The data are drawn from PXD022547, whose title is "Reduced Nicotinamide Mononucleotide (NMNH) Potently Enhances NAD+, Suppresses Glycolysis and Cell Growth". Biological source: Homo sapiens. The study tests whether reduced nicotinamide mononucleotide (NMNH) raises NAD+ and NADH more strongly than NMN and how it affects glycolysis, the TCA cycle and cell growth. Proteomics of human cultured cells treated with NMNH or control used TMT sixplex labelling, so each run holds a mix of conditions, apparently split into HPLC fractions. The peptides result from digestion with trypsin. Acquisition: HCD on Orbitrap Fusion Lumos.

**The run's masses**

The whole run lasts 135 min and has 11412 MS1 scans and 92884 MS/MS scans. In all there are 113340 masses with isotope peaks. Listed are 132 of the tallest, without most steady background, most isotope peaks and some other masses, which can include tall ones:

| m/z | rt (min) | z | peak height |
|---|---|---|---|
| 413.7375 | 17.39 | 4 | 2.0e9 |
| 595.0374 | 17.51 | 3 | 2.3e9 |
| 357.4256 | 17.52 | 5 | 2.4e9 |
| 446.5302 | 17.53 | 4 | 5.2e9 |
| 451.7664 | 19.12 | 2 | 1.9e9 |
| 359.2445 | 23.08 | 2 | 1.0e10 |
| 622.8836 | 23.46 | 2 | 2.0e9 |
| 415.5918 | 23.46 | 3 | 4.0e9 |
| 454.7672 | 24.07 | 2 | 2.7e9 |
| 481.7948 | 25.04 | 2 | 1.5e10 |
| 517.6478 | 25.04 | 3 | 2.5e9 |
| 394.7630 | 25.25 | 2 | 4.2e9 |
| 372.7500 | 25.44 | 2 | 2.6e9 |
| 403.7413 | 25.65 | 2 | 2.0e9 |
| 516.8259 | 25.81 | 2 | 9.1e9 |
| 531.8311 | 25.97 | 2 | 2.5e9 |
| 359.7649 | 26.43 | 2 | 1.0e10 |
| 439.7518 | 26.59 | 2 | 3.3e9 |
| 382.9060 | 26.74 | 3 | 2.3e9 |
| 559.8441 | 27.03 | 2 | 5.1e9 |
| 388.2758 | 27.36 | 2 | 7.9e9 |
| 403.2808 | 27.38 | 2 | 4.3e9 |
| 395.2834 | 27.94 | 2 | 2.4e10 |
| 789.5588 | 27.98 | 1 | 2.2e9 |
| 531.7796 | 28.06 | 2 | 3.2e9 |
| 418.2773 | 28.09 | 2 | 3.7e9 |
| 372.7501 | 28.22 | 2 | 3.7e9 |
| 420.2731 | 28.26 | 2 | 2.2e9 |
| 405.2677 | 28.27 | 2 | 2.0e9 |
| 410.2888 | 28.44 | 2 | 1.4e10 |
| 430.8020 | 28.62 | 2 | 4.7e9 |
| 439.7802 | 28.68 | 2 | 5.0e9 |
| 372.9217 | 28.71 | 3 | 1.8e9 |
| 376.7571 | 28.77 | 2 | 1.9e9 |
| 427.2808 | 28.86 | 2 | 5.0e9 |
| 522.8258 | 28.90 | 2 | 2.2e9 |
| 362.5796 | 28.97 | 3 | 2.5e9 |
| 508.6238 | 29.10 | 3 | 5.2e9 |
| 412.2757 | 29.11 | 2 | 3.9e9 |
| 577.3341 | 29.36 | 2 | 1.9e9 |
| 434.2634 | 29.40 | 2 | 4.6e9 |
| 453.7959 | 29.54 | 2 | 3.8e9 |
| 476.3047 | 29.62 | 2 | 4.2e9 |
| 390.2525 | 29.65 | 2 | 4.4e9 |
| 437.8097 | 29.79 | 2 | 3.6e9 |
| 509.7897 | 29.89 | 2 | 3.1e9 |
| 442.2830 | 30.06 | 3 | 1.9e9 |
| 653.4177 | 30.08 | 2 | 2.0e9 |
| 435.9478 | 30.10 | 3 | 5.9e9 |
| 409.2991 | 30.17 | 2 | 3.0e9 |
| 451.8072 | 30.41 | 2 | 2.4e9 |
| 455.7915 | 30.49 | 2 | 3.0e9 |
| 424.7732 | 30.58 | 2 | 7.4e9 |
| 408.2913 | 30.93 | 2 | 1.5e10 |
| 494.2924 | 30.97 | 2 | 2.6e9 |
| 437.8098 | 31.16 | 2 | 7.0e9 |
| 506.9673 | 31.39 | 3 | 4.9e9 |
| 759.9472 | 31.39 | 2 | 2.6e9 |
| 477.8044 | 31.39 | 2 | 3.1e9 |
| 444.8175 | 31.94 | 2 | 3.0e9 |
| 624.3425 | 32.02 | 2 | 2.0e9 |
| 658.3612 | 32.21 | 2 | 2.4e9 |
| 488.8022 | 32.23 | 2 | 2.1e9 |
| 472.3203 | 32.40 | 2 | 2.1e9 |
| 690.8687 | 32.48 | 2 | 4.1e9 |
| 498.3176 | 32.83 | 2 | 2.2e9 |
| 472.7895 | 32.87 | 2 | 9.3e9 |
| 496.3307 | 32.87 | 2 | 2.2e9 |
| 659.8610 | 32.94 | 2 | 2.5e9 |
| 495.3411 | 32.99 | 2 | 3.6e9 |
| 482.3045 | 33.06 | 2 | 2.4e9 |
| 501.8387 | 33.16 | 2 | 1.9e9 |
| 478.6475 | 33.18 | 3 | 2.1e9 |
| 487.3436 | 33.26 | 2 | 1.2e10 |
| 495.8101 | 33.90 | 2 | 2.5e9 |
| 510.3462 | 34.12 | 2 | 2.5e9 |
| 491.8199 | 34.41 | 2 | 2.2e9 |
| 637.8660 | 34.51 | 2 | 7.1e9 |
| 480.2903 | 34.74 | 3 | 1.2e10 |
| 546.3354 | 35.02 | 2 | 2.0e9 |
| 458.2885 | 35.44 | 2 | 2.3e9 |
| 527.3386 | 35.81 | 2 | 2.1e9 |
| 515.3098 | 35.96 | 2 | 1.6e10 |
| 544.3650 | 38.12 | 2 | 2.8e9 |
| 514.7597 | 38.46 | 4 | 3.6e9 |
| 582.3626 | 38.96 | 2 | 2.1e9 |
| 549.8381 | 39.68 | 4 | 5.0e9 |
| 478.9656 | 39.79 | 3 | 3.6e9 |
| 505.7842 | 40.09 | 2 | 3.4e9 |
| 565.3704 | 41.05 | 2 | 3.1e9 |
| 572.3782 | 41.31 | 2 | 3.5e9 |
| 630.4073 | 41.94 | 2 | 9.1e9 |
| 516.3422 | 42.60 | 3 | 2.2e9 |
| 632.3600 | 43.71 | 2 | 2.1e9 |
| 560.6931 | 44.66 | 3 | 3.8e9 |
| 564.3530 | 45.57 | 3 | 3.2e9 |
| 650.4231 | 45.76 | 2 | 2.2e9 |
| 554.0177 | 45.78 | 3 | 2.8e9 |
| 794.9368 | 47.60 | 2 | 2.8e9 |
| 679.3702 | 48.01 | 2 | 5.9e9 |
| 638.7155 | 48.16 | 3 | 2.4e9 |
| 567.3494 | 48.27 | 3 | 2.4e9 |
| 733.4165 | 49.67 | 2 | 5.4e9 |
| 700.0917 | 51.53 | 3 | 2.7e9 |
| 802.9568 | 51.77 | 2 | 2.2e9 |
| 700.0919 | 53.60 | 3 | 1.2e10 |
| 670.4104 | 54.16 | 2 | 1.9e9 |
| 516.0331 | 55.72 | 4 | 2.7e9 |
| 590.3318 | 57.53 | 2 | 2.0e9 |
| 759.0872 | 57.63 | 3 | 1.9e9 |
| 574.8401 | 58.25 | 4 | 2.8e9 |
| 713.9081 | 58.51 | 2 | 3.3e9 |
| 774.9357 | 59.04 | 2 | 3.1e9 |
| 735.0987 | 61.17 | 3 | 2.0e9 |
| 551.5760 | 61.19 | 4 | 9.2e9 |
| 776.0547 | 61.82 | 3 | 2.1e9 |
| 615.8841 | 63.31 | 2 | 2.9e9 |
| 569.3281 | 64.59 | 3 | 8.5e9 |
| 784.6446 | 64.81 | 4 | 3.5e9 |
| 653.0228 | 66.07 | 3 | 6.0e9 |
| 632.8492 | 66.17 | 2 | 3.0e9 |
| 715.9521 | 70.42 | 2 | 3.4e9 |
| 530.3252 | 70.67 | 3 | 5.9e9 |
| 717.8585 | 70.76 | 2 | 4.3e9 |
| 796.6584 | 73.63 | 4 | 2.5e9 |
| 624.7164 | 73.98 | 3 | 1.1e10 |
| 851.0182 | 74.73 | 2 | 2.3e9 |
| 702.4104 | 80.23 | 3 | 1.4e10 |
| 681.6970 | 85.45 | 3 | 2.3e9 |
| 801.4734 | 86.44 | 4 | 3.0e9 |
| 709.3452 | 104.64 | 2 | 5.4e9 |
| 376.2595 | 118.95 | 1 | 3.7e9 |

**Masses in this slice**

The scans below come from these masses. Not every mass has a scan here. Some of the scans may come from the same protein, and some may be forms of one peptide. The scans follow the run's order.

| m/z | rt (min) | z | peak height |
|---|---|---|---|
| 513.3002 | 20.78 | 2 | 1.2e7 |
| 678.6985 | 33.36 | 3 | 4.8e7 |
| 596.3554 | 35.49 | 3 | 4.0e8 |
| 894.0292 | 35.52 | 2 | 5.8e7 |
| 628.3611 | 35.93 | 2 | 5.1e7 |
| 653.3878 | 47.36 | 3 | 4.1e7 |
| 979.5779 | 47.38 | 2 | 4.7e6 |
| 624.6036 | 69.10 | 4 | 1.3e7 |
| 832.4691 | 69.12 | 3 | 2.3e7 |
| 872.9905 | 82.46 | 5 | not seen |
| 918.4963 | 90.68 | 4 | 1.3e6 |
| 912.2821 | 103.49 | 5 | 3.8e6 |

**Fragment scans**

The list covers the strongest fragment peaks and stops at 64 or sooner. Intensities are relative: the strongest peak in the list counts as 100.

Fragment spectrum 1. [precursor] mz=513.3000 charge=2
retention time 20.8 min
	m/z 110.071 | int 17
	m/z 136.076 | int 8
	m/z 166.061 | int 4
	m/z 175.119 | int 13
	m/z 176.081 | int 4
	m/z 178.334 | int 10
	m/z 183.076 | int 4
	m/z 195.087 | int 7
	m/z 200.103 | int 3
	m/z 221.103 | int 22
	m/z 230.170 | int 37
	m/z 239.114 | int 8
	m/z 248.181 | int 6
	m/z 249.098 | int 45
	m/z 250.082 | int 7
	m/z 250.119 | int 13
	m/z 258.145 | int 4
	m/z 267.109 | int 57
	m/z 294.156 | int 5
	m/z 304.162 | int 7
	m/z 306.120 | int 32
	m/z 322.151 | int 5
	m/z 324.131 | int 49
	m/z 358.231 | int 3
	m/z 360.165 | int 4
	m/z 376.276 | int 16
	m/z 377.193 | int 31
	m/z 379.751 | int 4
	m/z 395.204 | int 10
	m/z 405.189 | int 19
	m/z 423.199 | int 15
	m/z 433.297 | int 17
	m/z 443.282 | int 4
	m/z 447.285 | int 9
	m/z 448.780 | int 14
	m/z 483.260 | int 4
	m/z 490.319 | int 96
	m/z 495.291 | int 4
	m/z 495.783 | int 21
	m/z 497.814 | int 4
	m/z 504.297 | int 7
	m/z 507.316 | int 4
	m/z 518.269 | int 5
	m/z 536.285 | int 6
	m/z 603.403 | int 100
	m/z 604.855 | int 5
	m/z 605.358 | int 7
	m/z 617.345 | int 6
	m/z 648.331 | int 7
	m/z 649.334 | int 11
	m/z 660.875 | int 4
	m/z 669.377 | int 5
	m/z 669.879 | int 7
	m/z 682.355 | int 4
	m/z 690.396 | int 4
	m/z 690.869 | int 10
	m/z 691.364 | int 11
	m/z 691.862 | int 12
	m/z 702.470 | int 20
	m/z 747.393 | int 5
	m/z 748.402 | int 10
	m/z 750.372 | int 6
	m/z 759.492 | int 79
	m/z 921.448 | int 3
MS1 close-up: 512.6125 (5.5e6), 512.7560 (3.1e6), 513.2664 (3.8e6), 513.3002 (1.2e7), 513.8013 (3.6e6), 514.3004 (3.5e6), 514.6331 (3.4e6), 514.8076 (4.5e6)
Annotated peaks: 110.071 = H immonium, 195.087 = int. HG, 230.170 = intact tag, 239.114 = a2, 249.098 = b2-H2O, 267.109 = b2, 294.156 = int. HGV, 306.120 = b3-H2O, 324.131 = b3, 376.276 = y1, 395.204 = a4, 405.189 = b4-H2O, 423.199 = b4, 433.297 = y2, 448.780 = y7²⁺, 490.319 = y3, 504.297 = p-H2O²⁺, 518.269 = b5-H2O, 536.285 = b5, 603.403 = y4, 702.470 = y5, 759.492 = y6
Best hit: EHGVLGGK[TMT6plex]
Match confidence: 0.99
From: Putative hydrolase DDAH2 (DDAH2, O95865)

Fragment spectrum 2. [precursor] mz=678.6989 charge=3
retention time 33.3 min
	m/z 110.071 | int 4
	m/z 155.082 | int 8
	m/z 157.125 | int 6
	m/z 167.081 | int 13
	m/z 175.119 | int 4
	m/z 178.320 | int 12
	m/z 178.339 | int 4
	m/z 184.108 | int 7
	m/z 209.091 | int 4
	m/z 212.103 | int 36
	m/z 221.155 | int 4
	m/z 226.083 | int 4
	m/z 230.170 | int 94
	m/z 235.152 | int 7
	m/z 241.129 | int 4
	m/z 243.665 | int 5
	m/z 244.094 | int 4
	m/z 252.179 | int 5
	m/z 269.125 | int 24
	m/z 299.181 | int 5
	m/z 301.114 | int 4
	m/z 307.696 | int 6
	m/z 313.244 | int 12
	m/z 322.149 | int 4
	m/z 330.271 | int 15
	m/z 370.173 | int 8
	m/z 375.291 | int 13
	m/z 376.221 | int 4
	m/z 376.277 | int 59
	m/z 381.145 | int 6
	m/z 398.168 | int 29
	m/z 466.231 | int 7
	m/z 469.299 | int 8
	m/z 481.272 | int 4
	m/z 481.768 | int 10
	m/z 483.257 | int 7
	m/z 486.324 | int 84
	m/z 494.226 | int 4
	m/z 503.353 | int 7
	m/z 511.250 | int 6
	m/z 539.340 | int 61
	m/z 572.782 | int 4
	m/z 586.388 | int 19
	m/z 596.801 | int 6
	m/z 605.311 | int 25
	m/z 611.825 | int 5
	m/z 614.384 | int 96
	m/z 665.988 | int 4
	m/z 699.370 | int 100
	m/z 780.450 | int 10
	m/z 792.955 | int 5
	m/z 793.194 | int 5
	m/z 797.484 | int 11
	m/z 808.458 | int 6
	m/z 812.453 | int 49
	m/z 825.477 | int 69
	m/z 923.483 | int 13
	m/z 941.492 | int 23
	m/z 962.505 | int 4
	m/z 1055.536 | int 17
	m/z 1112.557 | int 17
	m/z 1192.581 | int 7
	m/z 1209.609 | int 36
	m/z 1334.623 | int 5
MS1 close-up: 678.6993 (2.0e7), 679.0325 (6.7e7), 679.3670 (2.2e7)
Annotated peaks: 155.082 = int. PG, 184.108 = int. PN-CO, 212.103 = int. PN, 226.083 = int. NE-H2O, 230.170 = intact tag, 235.152 = b2-NH3²⁺, 243.665 = b2²⁺, 244.094 = int. NE, 269.125 = int. NPG, 299.181 = b3-NH3²⁺, 301.114 = int. GNE, 307.696 = b3²⁺, 330.271 = a1, 376.277 = y1, 398.168 = int. PGNE, 469.299 = b2-NH3, 481.272 = b7-H2O²⁺, 481.768 = b7-NH3²⁺, 486.324 = b2, 511.250 = int. PGNEL, 539.340 = y2, 586.388 = a3, 596.801 = y8-NH3²⁺, 605.311 = y8²⁺, 611.825 = b9²⁺, 614.384 = b3, 699.370 = y3, 797.484 = a5, 808.458 = b5-NH3, 812.453 = y4, 825.477 = b5, 923.483 = y5-H2O, 941.492 = y5, 1055.536 = y6, 1112.557 = y7, 1192.581 = y8-NH3, 1209.609 = y8
Best hit: K[TMT6plex]QQPNPGNELC[Carbamidomethyl]YK[TMT6plex]
Match confidence: 0.70
Lower-ranked matches: [TMT6plex]-KQQPNPGNELC[Carbamidomethyl]YK[TMT6plex] - 0.30
Localization is not certain.
From: Tubulin--tyrosine ligase-like protein 12 (TTLL12, Q14166)

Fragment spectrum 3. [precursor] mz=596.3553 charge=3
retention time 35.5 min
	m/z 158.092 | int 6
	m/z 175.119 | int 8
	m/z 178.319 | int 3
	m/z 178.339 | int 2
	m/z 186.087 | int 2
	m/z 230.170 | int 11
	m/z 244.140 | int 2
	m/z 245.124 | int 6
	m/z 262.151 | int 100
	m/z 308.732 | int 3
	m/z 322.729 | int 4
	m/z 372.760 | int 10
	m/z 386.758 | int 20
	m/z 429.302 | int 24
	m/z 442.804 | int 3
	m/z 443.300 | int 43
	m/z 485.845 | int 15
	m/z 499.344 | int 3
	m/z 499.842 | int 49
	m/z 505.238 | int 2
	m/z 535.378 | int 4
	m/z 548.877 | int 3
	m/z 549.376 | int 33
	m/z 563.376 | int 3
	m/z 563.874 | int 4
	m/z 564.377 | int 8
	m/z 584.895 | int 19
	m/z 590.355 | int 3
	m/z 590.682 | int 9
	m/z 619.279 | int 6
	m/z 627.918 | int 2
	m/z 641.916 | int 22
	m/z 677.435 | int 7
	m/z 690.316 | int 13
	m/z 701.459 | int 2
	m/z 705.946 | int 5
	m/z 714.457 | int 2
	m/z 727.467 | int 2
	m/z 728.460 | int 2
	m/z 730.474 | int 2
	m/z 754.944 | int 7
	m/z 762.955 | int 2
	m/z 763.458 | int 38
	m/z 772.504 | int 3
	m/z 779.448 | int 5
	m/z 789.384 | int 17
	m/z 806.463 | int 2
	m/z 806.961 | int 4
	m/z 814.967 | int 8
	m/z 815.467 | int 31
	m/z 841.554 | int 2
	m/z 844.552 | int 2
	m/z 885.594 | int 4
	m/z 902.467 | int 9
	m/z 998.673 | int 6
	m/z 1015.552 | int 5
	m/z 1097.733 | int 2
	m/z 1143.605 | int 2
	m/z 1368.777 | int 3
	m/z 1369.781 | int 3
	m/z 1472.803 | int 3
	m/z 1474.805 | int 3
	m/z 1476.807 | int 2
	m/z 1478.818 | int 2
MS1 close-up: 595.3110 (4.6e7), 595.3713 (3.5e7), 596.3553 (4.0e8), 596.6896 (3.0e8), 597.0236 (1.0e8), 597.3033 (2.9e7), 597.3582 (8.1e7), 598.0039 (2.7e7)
Annotated peaks: 158.092 = y1-NH3, 175.119 = y1, 186.087 = int. AN, 230.170 = intact tag, 244.140 = y2-H2O, 245.124 = y2-NH3, 262.151 = y2, 322.729 = b2²⁺, 386.758 = b3²⁺, 443.300 = b4²⁺, 499.842 = b5²⁺, 505.238 = y5, 549.376 = b6²⁺, 584.895 = b7²⁺, 590.355 = p-H2O³⁺, 590.682 = p-NH3³⁺, 619.279 = y6, 641.916 = b8²⁺, 677.435 = b9²⁺, 690.316 = y7, 705.946 = b10²⁺, 754.944 = b11-NH3²⁺, 763.458 = b11²⁺, 772.504 = b3, 789.384 = y8, 885.594 = b4, 902.467 = y9, 998.673 = b5, 1015.552 = y10, 1143.605 = y11
Best hit: [TMT6plex]-GK[TMT6plex]QLIVANAGDSR
Match confidence: 0.99
From: Protein phosphatase 1G (PPM1G, O15355)

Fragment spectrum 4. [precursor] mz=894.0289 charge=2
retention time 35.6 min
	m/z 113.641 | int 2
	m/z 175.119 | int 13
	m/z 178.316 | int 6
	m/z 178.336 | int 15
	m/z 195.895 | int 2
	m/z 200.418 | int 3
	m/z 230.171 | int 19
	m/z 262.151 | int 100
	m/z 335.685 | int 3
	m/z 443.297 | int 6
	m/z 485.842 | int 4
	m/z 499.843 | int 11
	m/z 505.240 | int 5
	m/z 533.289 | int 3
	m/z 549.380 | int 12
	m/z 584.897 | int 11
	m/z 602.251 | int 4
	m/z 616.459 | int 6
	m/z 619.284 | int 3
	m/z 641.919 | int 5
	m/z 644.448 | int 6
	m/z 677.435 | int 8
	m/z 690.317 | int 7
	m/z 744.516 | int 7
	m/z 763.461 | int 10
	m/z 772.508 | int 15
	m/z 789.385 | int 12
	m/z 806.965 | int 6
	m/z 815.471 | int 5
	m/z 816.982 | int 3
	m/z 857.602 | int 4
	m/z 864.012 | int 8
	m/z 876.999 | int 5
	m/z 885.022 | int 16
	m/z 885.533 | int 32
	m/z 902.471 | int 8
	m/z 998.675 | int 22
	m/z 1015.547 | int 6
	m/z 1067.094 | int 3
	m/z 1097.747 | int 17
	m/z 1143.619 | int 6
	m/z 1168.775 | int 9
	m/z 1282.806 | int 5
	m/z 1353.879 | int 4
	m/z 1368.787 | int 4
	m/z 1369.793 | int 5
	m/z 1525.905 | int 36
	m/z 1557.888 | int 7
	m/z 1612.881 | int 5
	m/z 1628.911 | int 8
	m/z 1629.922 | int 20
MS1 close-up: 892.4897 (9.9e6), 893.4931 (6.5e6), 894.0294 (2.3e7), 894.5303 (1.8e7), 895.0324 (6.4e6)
The same neutral mass as scan 3, at another charge and at about the same time. The peaks in common include that scan's y2, y5, y6, y7, y8, y9, y10 and y11.
Annotated peaks: 175.119 = y1, 230.171 = intact tag, 262.151 = y2, 505.240 = y5, 549.380 = b6²⁺, 584.897 = b7²⁺, 602.251 = y6-NH3, 616.459 = a2, 619.284 = y6, 641.919 = b8²⁺, 644.448 = b2, 677.435 = b9²⁺, 690.317 = y7, 744.516 = a3, 763.461 = b11²⁺, 772.508 = b3, 789.385 = y8, 806.965 = b12²⁺, 885.022 = p-H2O²⁺, 885.533 = p-NH3²⁺, 902.471 = y9, 998.675 = b5, 1015.547 = y10, 1097.747 = b6, 1143.619 = y11, 1168.775 = b7, 1282.806 = b8, 1353.879 = b9, 1525.905 = b11
Best hit: [TMT6plex]-GK[TMT6plex]QLIVANAGDSR
Match confidence: 0.99
From: Protein phosphatase 1G (PPM1G, O15355)

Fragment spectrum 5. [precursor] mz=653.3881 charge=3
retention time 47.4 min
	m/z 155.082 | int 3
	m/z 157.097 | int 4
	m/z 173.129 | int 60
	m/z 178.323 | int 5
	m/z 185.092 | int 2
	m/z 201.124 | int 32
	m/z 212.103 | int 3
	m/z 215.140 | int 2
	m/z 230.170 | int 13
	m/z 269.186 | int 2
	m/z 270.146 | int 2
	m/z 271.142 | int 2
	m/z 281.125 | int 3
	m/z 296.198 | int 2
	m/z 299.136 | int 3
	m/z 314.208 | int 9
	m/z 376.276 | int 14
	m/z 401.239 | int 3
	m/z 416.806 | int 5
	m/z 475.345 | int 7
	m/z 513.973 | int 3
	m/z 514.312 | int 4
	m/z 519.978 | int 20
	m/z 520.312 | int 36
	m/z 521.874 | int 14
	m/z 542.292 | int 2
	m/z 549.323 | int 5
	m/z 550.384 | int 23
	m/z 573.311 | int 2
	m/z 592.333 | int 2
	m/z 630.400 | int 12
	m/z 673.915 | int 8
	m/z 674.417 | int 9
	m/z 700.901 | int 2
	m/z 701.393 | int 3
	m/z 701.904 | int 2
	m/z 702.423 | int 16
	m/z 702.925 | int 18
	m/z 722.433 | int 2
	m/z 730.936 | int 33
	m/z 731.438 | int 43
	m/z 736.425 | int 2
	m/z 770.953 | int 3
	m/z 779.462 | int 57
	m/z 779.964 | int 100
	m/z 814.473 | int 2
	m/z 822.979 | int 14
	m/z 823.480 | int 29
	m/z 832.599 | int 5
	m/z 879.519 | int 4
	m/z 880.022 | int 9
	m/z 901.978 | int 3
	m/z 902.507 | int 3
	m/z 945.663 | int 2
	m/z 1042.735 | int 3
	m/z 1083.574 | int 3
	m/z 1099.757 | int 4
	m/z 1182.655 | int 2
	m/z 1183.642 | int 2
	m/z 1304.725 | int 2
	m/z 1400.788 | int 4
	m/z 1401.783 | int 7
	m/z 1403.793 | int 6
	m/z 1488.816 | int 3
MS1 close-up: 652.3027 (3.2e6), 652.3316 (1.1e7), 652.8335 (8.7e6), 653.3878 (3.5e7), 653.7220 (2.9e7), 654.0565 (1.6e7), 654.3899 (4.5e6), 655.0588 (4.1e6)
Annotated peaks: 155.082 = int. PG, 157.097 = int. SP-CO, 173.129 = a2, 185.092 = int. SP, 201.124 = b2, 212.103 = int. PGG, 230.170 = intact tag, 296.198 = b3-H2O, 299.136 = int. SPGG, 314.208 = b3, 376.276 = y1, 401.239 = b4, 416.806 = y3²⁺, 475.345 = y2, 521.874 = y5²⁺, 550.384 = y6²⁺, 630.400 = y7²⁺, 673.915 = y8²⁺, 674.417 = y8²⁺ iso1, 702.423 = y9²⁺, 702.925 = y9²⁺ iso1, 730.936 = y10²⁺, 731.438 = y10²⁺ iso1, 770.953 = y11-NH3²⁺, 779.462 = y11²⁺, 779.964 = y11²⁺ iso1, 814.473 = y12-NH3²⁺, 822.979 = y12²⁺, 832.599 = y3, 879.519 = y13²⁺, 1042.735 = y5, 1099.757 = y6
Best hit: SILSPGGSC[Carbamidomethyl]GPIK[TMT6plex]VK[TMT6plex]
Match confidence: 0.99
From: General transcription factor II-I (GTF2I, P78347)

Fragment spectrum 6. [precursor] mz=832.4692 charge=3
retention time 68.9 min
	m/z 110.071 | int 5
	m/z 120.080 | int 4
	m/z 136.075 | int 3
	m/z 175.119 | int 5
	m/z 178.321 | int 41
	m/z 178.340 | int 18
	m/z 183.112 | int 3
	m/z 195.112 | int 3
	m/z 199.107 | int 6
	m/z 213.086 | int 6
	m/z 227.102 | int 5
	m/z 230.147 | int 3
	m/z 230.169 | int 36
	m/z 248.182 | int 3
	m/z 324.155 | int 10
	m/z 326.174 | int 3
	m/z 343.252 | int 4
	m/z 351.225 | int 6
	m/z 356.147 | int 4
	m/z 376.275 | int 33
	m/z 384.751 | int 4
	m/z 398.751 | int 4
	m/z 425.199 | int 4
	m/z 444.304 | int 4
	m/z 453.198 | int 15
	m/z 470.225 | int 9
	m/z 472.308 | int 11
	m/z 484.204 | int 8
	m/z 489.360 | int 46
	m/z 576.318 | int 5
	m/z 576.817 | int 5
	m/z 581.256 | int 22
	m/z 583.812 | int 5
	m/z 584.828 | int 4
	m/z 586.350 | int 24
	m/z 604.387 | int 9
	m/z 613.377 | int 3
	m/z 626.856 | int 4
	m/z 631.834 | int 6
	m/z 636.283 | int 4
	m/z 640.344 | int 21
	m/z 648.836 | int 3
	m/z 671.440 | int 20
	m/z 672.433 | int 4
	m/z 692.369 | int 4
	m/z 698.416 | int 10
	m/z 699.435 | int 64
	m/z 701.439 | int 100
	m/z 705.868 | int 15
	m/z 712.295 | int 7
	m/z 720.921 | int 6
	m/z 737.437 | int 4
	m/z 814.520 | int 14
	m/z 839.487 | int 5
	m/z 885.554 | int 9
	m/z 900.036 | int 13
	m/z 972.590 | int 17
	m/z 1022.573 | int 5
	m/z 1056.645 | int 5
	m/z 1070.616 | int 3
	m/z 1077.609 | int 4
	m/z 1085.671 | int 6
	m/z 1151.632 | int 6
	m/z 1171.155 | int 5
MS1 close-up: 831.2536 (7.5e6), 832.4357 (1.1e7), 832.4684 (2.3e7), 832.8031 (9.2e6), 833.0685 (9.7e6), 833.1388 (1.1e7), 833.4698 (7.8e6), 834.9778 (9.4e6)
Annotated peaks: 195.112 = int. PP, 199.107 = int. PE-CO, 213.086 = int. PD, 227.102 = int. PE, 230.169 = intact tag, 324.155 = int. PPE, 351.225 = y4²⁺, 356.147 = int. PEE, 376.275 = y1, 398.751 = b5²⁺, 453.198 = int. PPEE, 472.308 = b2, 484.204 = int. PEEQ, 489.360 = y2, 576.318 = b8²⁺, 576.817 = b8²⁺ iso1, 581.256 = int. PPEEQ, 586.350 = b3, 604.387 = y3, 631.834 = b9-NH3²⁺, 640.344 = b9²⁺, 671.440 = a4, 699.435 = b4, 701.439 = y4, 705.868 = b10²⁺, 712.295 = int. PPEEQM, 814.520 = y5, 885.554 = y6, 972.590 = y7, 1022.573 = b7, 1085.671 = y8, 1151.632 = b8
Best hit: NK[TMT6plex]NLPPEEQMISALPDIK[TMT6plex]
Match confidence: 0.99
From: Protein phosphatase 1G (PPM1G, O15355)

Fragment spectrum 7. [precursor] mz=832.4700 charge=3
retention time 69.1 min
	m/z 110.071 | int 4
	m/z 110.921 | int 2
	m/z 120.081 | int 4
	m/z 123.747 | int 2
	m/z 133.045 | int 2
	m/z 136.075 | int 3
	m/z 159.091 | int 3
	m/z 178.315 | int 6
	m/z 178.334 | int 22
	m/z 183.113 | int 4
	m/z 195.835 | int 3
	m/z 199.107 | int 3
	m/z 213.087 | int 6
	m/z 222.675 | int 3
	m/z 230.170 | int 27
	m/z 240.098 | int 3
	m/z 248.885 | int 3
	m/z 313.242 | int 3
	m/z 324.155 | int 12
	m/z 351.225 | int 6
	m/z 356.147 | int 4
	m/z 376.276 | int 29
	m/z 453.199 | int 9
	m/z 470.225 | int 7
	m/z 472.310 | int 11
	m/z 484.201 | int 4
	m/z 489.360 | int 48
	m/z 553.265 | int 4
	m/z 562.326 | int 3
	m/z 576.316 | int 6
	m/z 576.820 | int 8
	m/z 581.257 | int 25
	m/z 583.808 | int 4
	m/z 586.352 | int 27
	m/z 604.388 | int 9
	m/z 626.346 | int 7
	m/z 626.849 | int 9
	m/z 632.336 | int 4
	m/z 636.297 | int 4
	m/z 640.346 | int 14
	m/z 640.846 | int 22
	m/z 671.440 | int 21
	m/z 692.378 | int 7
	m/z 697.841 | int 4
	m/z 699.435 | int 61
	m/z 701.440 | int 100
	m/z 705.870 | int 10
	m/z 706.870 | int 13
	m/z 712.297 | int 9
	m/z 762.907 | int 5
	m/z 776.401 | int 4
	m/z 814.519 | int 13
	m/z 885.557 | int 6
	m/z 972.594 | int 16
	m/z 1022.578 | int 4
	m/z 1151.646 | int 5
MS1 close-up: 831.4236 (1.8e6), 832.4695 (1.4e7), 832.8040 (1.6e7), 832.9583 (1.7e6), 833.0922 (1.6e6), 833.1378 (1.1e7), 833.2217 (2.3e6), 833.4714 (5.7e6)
Same precursor as scan 6 and at about the same time. The peaks in common include that scan's y1, y2, y3, y4, y4²⁺, y5, y6 and y7.
Annotated peaks: 213.087 = int. PD, 230.170 = intact tag, 324.155 = int. PPE, 351.225 = y4²⁺, 356.147 = int. PEE, 376.276 = y1, 453.199 = int. PPEE, 472.310 = b2, 484.201 = int. PEEQ, 489.360 = y2, 576.316 = b8²⁺, 576.820 = b8²⁺ iso1, 581.257 = int. PPEEQ, 586.352 = b3, 604.388 = y3, 640.346 = b9²⁺, 671.440 = a4, 699.435 = b4, 701.440 = y4, 705.870 = b10²⁺, 712.297 = int. PPEEQM, 814.519 = y5, 885.557 = y6, 972.594 = y7, 1022.578 = b7
Best hit: NK[TMT6plex]NLPPEEQMISALPDIK[TMT6plex]
Match confidence: 0.99
From: Protein phosphatase 1G (PPM1G, O15355)

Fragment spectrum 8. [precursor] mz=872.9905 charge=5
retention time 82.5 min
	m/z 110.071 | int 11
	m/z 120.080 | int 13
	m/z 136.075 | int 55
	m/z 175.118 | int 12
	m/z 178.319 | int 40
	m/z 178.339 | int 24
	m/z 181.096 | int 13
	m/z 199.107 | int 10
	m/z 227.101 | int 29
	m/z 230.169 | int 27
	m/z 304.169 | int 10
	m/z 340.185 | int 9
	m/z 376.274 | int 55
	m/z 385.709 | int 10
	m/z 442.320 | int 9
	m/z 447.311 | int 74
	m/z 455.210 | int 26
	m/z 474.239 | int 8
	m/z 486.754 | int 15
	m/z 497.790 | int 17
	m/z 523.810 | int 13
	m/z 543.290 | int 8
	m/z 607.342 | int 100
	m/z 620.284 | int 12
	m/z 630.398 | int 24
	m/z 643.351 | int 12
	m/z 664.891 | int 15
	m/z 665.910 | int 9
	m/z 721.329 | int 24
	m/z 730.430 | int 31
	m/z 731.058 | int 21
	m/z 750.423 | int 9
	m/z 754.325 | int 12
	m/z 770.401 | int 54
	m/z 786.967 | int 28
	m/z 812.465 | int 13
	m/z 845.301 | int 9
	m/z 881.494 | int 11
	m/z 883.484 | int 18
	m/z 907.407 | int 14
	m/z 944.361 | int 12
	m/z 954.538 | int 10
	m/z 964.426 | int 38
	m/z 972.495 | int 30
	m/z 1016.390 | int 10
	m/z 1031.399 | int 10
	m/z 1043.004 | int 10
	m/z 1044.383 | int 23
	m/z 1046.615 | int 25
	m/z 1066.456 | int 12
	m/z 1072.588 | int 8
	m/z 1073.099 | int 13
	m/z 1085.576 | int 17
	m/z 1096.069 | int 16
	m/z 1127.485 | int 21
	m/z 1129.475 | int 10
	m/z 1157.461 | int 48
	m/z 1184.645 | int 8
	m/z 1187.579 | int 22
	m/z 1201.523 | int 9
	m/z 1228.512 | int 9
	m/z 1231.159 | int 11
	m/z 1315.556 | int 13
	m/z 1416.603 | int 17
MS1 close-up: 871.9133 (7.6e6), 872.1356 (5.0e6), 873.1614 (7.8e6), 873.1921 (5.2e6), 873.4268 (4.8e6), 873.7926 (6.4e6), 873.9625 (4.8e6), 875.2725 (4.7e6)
Annotated peaks: 110.071 = H immonium, 120.080 = F immonium, 136.075 = Y immonium, 230.169 = intact tag, 304.169 = y3²⁺, 340.185 = int. IPE, 376.274 = y1, 385.709 = y4²⁺, 447.311 = y2, 455.210 = int. PELD, 607.342 = y3, 770.401 = y4, 883.484 = y5, 954.538 = y6, 1016.390 = a9, 1044.383 = b9, 1129.475 = a10, 1157.461 = b10
Best hit: VSMEDAHNC[Carbamidomethyl]IPELDSETAMFSVYDGHGGEEVALYC[Carbamidomethyl]AK[TMT6plex]
Match confidence: 0.60
From: Protein phosphatase 1G (PPM1G, O15355), if the peptide is right

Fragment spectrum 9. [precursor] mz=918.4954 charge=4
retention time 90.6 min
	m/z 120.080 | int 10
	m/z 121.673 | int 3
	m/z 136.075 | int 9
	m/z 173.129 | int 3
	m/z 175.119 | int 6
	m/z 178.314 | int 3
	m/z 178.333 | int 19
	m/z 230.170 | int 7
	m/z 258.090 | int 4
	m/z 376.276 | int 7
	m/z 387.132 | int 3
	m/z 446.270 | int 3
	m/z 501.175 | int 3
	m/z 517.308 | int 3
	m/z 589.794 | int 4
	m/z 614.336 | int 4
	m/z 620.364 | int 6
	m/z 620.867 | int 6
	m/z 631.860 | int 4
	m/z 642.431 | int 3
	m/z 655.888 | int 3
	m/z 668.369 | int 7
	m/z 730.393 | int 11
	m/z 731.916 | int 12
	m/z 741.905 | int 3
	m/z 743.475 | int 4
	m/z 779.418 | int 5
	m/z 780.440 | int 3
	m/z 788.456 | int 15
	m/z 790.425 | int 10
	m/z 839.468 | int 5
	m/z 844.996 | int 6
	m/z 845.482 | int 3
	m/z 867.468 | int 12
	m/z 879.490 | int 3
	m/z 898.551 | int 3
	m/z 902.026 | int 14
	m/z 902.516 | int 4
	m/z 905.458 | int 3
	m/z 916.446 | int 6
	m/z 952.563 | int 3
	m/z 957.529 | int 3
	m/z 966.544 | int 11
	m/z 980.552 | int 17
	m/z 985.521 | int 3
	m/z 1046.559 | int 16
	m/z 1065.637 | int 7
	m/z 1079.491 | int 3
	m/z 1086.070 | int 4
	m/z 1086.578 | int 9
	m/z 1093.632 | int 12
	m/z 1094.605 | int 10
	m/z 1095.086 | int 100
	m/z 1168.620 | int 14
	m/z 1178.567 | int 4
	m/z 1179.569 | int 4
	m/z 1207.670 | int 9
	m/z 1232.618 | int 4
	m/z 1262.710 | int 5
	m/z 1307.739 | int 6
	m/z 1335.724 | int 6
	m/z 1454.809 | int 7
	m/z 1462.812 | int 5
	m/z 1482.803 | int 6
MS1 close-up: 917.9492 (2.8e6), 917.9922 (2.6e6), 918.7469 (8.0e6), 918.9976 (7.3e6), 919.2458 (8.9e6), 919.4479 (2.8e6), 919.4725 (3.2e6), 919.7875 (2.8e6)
Annotated peaks: 120.080 = F immonium, 173.129 = a2, 175.119 = y1, 230.170 = intact tag, 258.090 = int. PC[Carbamidomethyl], 387.132 = int. PC[Carbamidomethyl]E, 446.270 = y4, 501.175 = int. PC[Carbamidomethyl]EN, 517.308 = y5, 614.336 = b5, 631.860 = y9²⁺, 668.369 = b12²⁺, 730.393 = y17³⁺, 731.916 = y11²⁺, 741.905 = b13²⁺, 779.418 = y18³⁺, 788.456 = y12²⁺, 790.425 = y7, 839.468 = a8, 844.996 = y13²⁺, 867.468 = b8, 902.026 = y14²⁺, 905.458 = y8, 952.563 = a9, 957.529 = y15-H2O²⁺, 966.544 = y15²⁺, 980.552 = b9, 1046.559 = y16²⁺, 1065.637 = a10, 1086.070 = y17-H2O²⁺, 1086.578 = y17-NH3²⁺, 1093.632 = b10, 1095.086 = y17²⁺, 1168.620 = y18²⁺, 1207.670 = b11, 1262.710 = y9, 1307.739 = a12, 1335.724 = b12, 1454.809 = a13, 1462.812 = y11, 1482.803 = b13
Best hit: LSQERPGVLLNQFPC[Carbamidomethyl]ENLLTVK[TMT6plex]DC[Carbamidomethyl]LASIAR
Match confidence: 0.99
From: Tubulin--tyrosine ligase-like protein 12 (TTLL12, Q14166)

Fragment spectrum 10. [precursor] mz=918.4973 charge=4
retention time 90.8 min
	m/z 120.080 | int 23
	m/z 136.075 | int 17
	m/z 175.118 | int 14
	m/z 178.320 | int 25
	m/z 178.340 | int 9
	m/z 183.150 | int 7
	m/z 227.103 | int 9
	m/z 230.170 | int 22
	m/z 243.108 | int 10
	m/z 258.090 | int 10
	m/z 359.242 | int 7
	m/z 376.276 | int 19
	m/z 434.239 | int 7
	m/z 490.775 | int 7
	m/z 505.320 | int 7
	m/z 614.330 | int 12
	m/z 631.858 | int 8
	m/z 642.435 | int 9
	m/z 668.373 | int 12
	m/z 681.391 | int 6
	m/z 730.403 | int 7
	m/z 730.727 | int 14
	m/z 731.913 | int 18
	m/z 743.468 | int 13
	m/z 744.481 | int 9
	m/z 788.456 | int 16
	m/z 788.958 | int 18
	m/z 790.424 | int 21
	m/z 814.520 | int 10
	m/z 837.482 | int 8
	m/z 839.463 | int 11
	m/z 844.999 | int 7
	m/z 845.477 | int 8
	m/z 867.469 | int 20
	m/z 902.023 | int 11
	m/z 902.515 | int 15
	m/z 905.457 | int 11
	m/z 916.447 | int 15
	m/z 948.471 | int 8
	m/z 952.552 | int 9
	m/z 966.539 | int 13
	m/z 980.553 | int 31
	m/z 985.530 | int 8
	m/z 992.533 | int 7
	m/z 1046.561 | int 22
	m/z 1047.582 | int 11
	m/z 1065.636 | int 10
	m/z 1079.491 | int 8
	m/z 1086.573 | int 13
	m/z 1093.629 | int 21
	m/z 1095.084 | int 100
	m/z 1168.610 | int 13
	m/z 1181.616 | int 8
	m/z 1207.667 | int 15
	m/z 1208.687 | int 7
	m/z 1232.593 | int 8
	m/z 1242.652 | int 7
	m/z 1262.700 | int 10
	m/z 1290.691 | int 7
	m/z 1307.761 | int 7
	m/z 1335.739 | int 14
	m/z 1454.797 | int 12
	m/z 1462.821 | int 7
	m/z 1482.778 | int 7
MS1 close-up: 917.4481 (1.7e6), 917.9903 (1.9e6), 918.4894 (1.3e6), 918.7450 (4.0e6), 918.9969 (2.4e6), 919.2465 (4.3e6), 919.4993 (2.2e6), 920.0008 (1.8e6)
Same precursor as scan 9 and at about the same time. Shared peaks include scan 9's y12²⁺, y13²⁺, y14²⁺, y15²⁺, y16²⁺, y17²⁺, y17³⁺ and y18²⁺.
Annotated peaks: 120.080 = F immonium, 175.118 = y1, 230.170 = intact tag, 243.108 = int. NQ, 258.090 = int. PC[Carbamidomethyl], 359.242 = y3, 434.239 = b8²⁺, 490.775 = b9²⁺, 614.330 = b5, 631.858 = y9²⁺, 668.373 = b12²⁺, 681.391 = y10²⁺, 730.403 = y17³⁺, 731.913 = y11²⁺, 788.456 = y12²⁺, 788.958 = y12²⁺ iso1, 790.424 = y7, 844.999 = y13²⁺, 867.469 = b8, 902.023 = y14²⁺, 905.457 = y8, 952.552 = a9, 966.539 = y15²⁺, 980.553 = b9, 1046.561 = y16²⁺, 1065.636 = a10, 1086.573 = y17-NH3²⁺, 1093.629 = b10, 1095.084 = y17²⁺, 1168.610 = y18²⁺, 1207.667 = b11, 1262.700 = y9, 1335.739 = b12, 1462.821 = y11, 1482.778 = b13
Best hit: LSQERPGVLLNQFPC[Carbamidomethyl]ENLLTVK[TMT6plex]DC[Carbamidomethyl]LASIAR
Match confidence: 0.99
From: Tubulin--tyrosine ligase-like protein 12 (TTLL12, Q14166)

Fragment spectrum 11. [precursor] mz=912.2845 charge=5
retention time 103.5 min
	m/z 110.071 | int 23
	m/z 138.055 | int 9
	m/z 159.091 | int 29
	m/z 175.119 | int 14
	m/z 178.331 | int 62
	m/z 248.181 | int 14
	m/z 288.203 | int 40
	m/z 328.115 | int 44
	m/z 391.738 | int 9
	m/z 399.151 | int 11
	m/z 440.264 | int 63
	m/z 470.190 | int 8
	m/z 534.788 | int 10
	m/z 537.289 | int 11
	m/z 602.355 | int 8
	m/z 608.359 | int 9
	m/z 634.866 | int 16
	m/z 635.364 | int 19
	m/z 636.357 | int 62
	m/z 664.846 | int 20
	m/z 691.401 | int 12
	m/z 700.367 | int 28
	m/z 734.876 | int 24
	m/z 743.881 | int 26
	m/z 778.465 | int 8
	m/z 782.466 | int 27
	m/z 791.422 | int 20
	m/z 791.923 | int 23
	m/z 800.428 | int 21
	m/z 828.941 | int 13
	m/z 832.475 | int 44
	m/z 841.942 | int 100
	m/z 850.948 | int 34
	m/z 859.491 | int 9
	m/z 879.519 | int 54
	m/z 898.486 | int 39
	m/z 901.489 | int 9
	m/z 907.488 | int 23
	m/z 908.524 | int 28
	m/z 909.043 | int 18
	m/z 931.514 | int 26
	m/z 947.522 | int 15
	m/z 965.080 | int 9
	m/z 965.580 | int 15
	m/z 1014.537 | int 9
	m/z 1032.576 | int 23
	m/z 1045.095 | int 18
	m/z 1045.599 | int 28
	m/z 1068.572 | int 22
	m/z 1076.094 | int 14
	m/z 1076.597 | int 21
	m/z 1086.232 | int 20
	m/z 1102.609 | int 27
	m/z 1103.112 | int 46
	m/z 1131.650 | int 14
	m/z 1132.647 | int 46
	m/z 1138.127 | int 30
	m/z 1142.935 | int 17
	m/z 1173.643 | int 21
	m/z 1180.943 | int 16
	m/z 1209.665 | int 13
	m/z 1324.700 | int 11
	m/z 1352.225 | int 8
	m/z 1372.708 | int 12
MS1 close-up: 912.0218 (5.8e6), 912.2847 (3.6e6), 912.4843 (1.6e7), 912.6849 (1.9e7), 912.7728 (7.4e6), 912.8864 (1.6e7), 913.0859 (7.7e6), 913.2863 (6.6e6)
Annotated peaks: 110.071 = H immonium, 175.119 = y1, 328.115 = int. PDD, 391.738 = y6²⁺, 399.151 = int. PDDA, 440.264 = y7²⁺, 470.190 = int. PDDAA, 534.788 = b8²⁺, 602.355 = b4, 608.359 = int. PFLLH, 664.846 = b10²⁺, 700.367 = b11²⁺, 734.876 = b12-H2O²⁺, 743.881 = b12²⁺, 778.465 = y14²⁺, 782.466 = y6, 791.422 = b13-H2O²⁺, 791.923 = b13-H2O²⁺ iso1, 800.428 = b13²⁺, 841.942 = b14-H2O²⁺, 850.948 = b14²⁺, 879.519 = y7, 898.486 = b15-H2O²⁺, 907.488 = b15²⁺, 931.514 = b7, 965.080 = y17²⁺, 965.580 = y17²⁺ iso1, 1045.095 = y18²⁺, 1045.599 = y18²⁺ iso1, 1068.572 = b8, 1102.609 = y19²⁺, 1103.112 = y19²⁺ iso1, 1138.127 = y20²⁺, 1173.643 = y21²⁺, 1372.708 = y25²⁺
Best hit: [TMT6plex]-AMAVLTDHPYASLTLPDDAAADC[Carbamidomethyl]LFLRPGLPGVPPFLLHR
Match confidence: 0.98
From: Putative hydrolase DDAH2 (DDAH2, O95865)

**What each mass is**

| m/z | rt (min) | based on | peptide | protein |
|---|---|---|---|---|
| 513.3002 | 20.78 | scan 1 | EHGVLGGK[TMT6plex] | DDAH2 |
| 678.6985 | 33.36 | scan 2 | K[TMT6plex]QQPNPGNELC[Carbamidomethyl]YK[TMT6plex] (site uncertain) | TTLL12 |
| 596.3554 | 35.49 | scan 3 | [TMT6plex]-GK[TMT6plex]QLIVANAGDSR | PPM1G |
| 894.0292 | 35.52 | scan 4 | [TMT6plex]-GK[TMT6plex]QLIVANAGDSR | PPM1G |
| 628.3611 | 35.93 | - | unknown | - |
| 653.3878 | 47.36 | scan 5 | SILSPGGSC[Carbamidomethyl]GPIK[TMT6plex]VK[TMT6plex] | GTF2I |
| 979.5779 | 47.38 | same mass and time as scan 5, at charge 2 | SILSPGGSC[Carbamidomethyl]GPIK[TMT6plex]VK[TMT6plex] | GTF2I |
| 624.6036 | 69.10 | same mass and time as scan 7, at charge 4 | NK[TMT6plex]NLPPEEQMISALPDIK[TMT6plex] | PPM1G |
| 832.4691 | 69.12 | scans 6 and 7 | NK[TMT6plex]NLPPEEQMISALPDIK[TMT6plex] | PPM1G |
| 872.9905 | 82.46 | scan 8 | VSMEDAHNC[Carbamidomethyl]IPELDSETAMFSVYDGHGGEEVALYC[Carbamidomethyl]AK[TMT6plex] (uncertain) | PPM1G, if the peptide is right |
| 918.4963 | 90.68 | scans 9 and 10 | LSQERPGVLLNQFPC[Carbamidomethyl]ENLLTVK[TMT6plex]DC[Carbamidomethyl]LASIAR | TTLL12 |
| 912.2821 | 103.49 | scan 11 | [TMT6plex]-AMAVLTDHPYASLTLPDDAAADC[Carbamidomethyl]LFLRPGLPGVPPFLLHR | DDAH2 |

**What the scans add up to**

- Scans 1 and 11: 2 peptides of Putative hydrolase DDAH2 (DDAH2, O95865). These scans cover residues 44-51 and 198-237 of its 285 residues.
- Scans 2, 9 and 10: 2 peptides of Tubulin--tyrosine ligase-like protein 12 (TTLL12, Q14166). These scans cover residues 88-100 and 347-376 of its 644 residues.
- Scans 3, 4, 6 and 7: 2 peptides of Protein phosphatase 1G (PPM1G, O15355). These scans cover residues 338-350 and 408-425 of its 546 residues. Scan 8 may belong here too.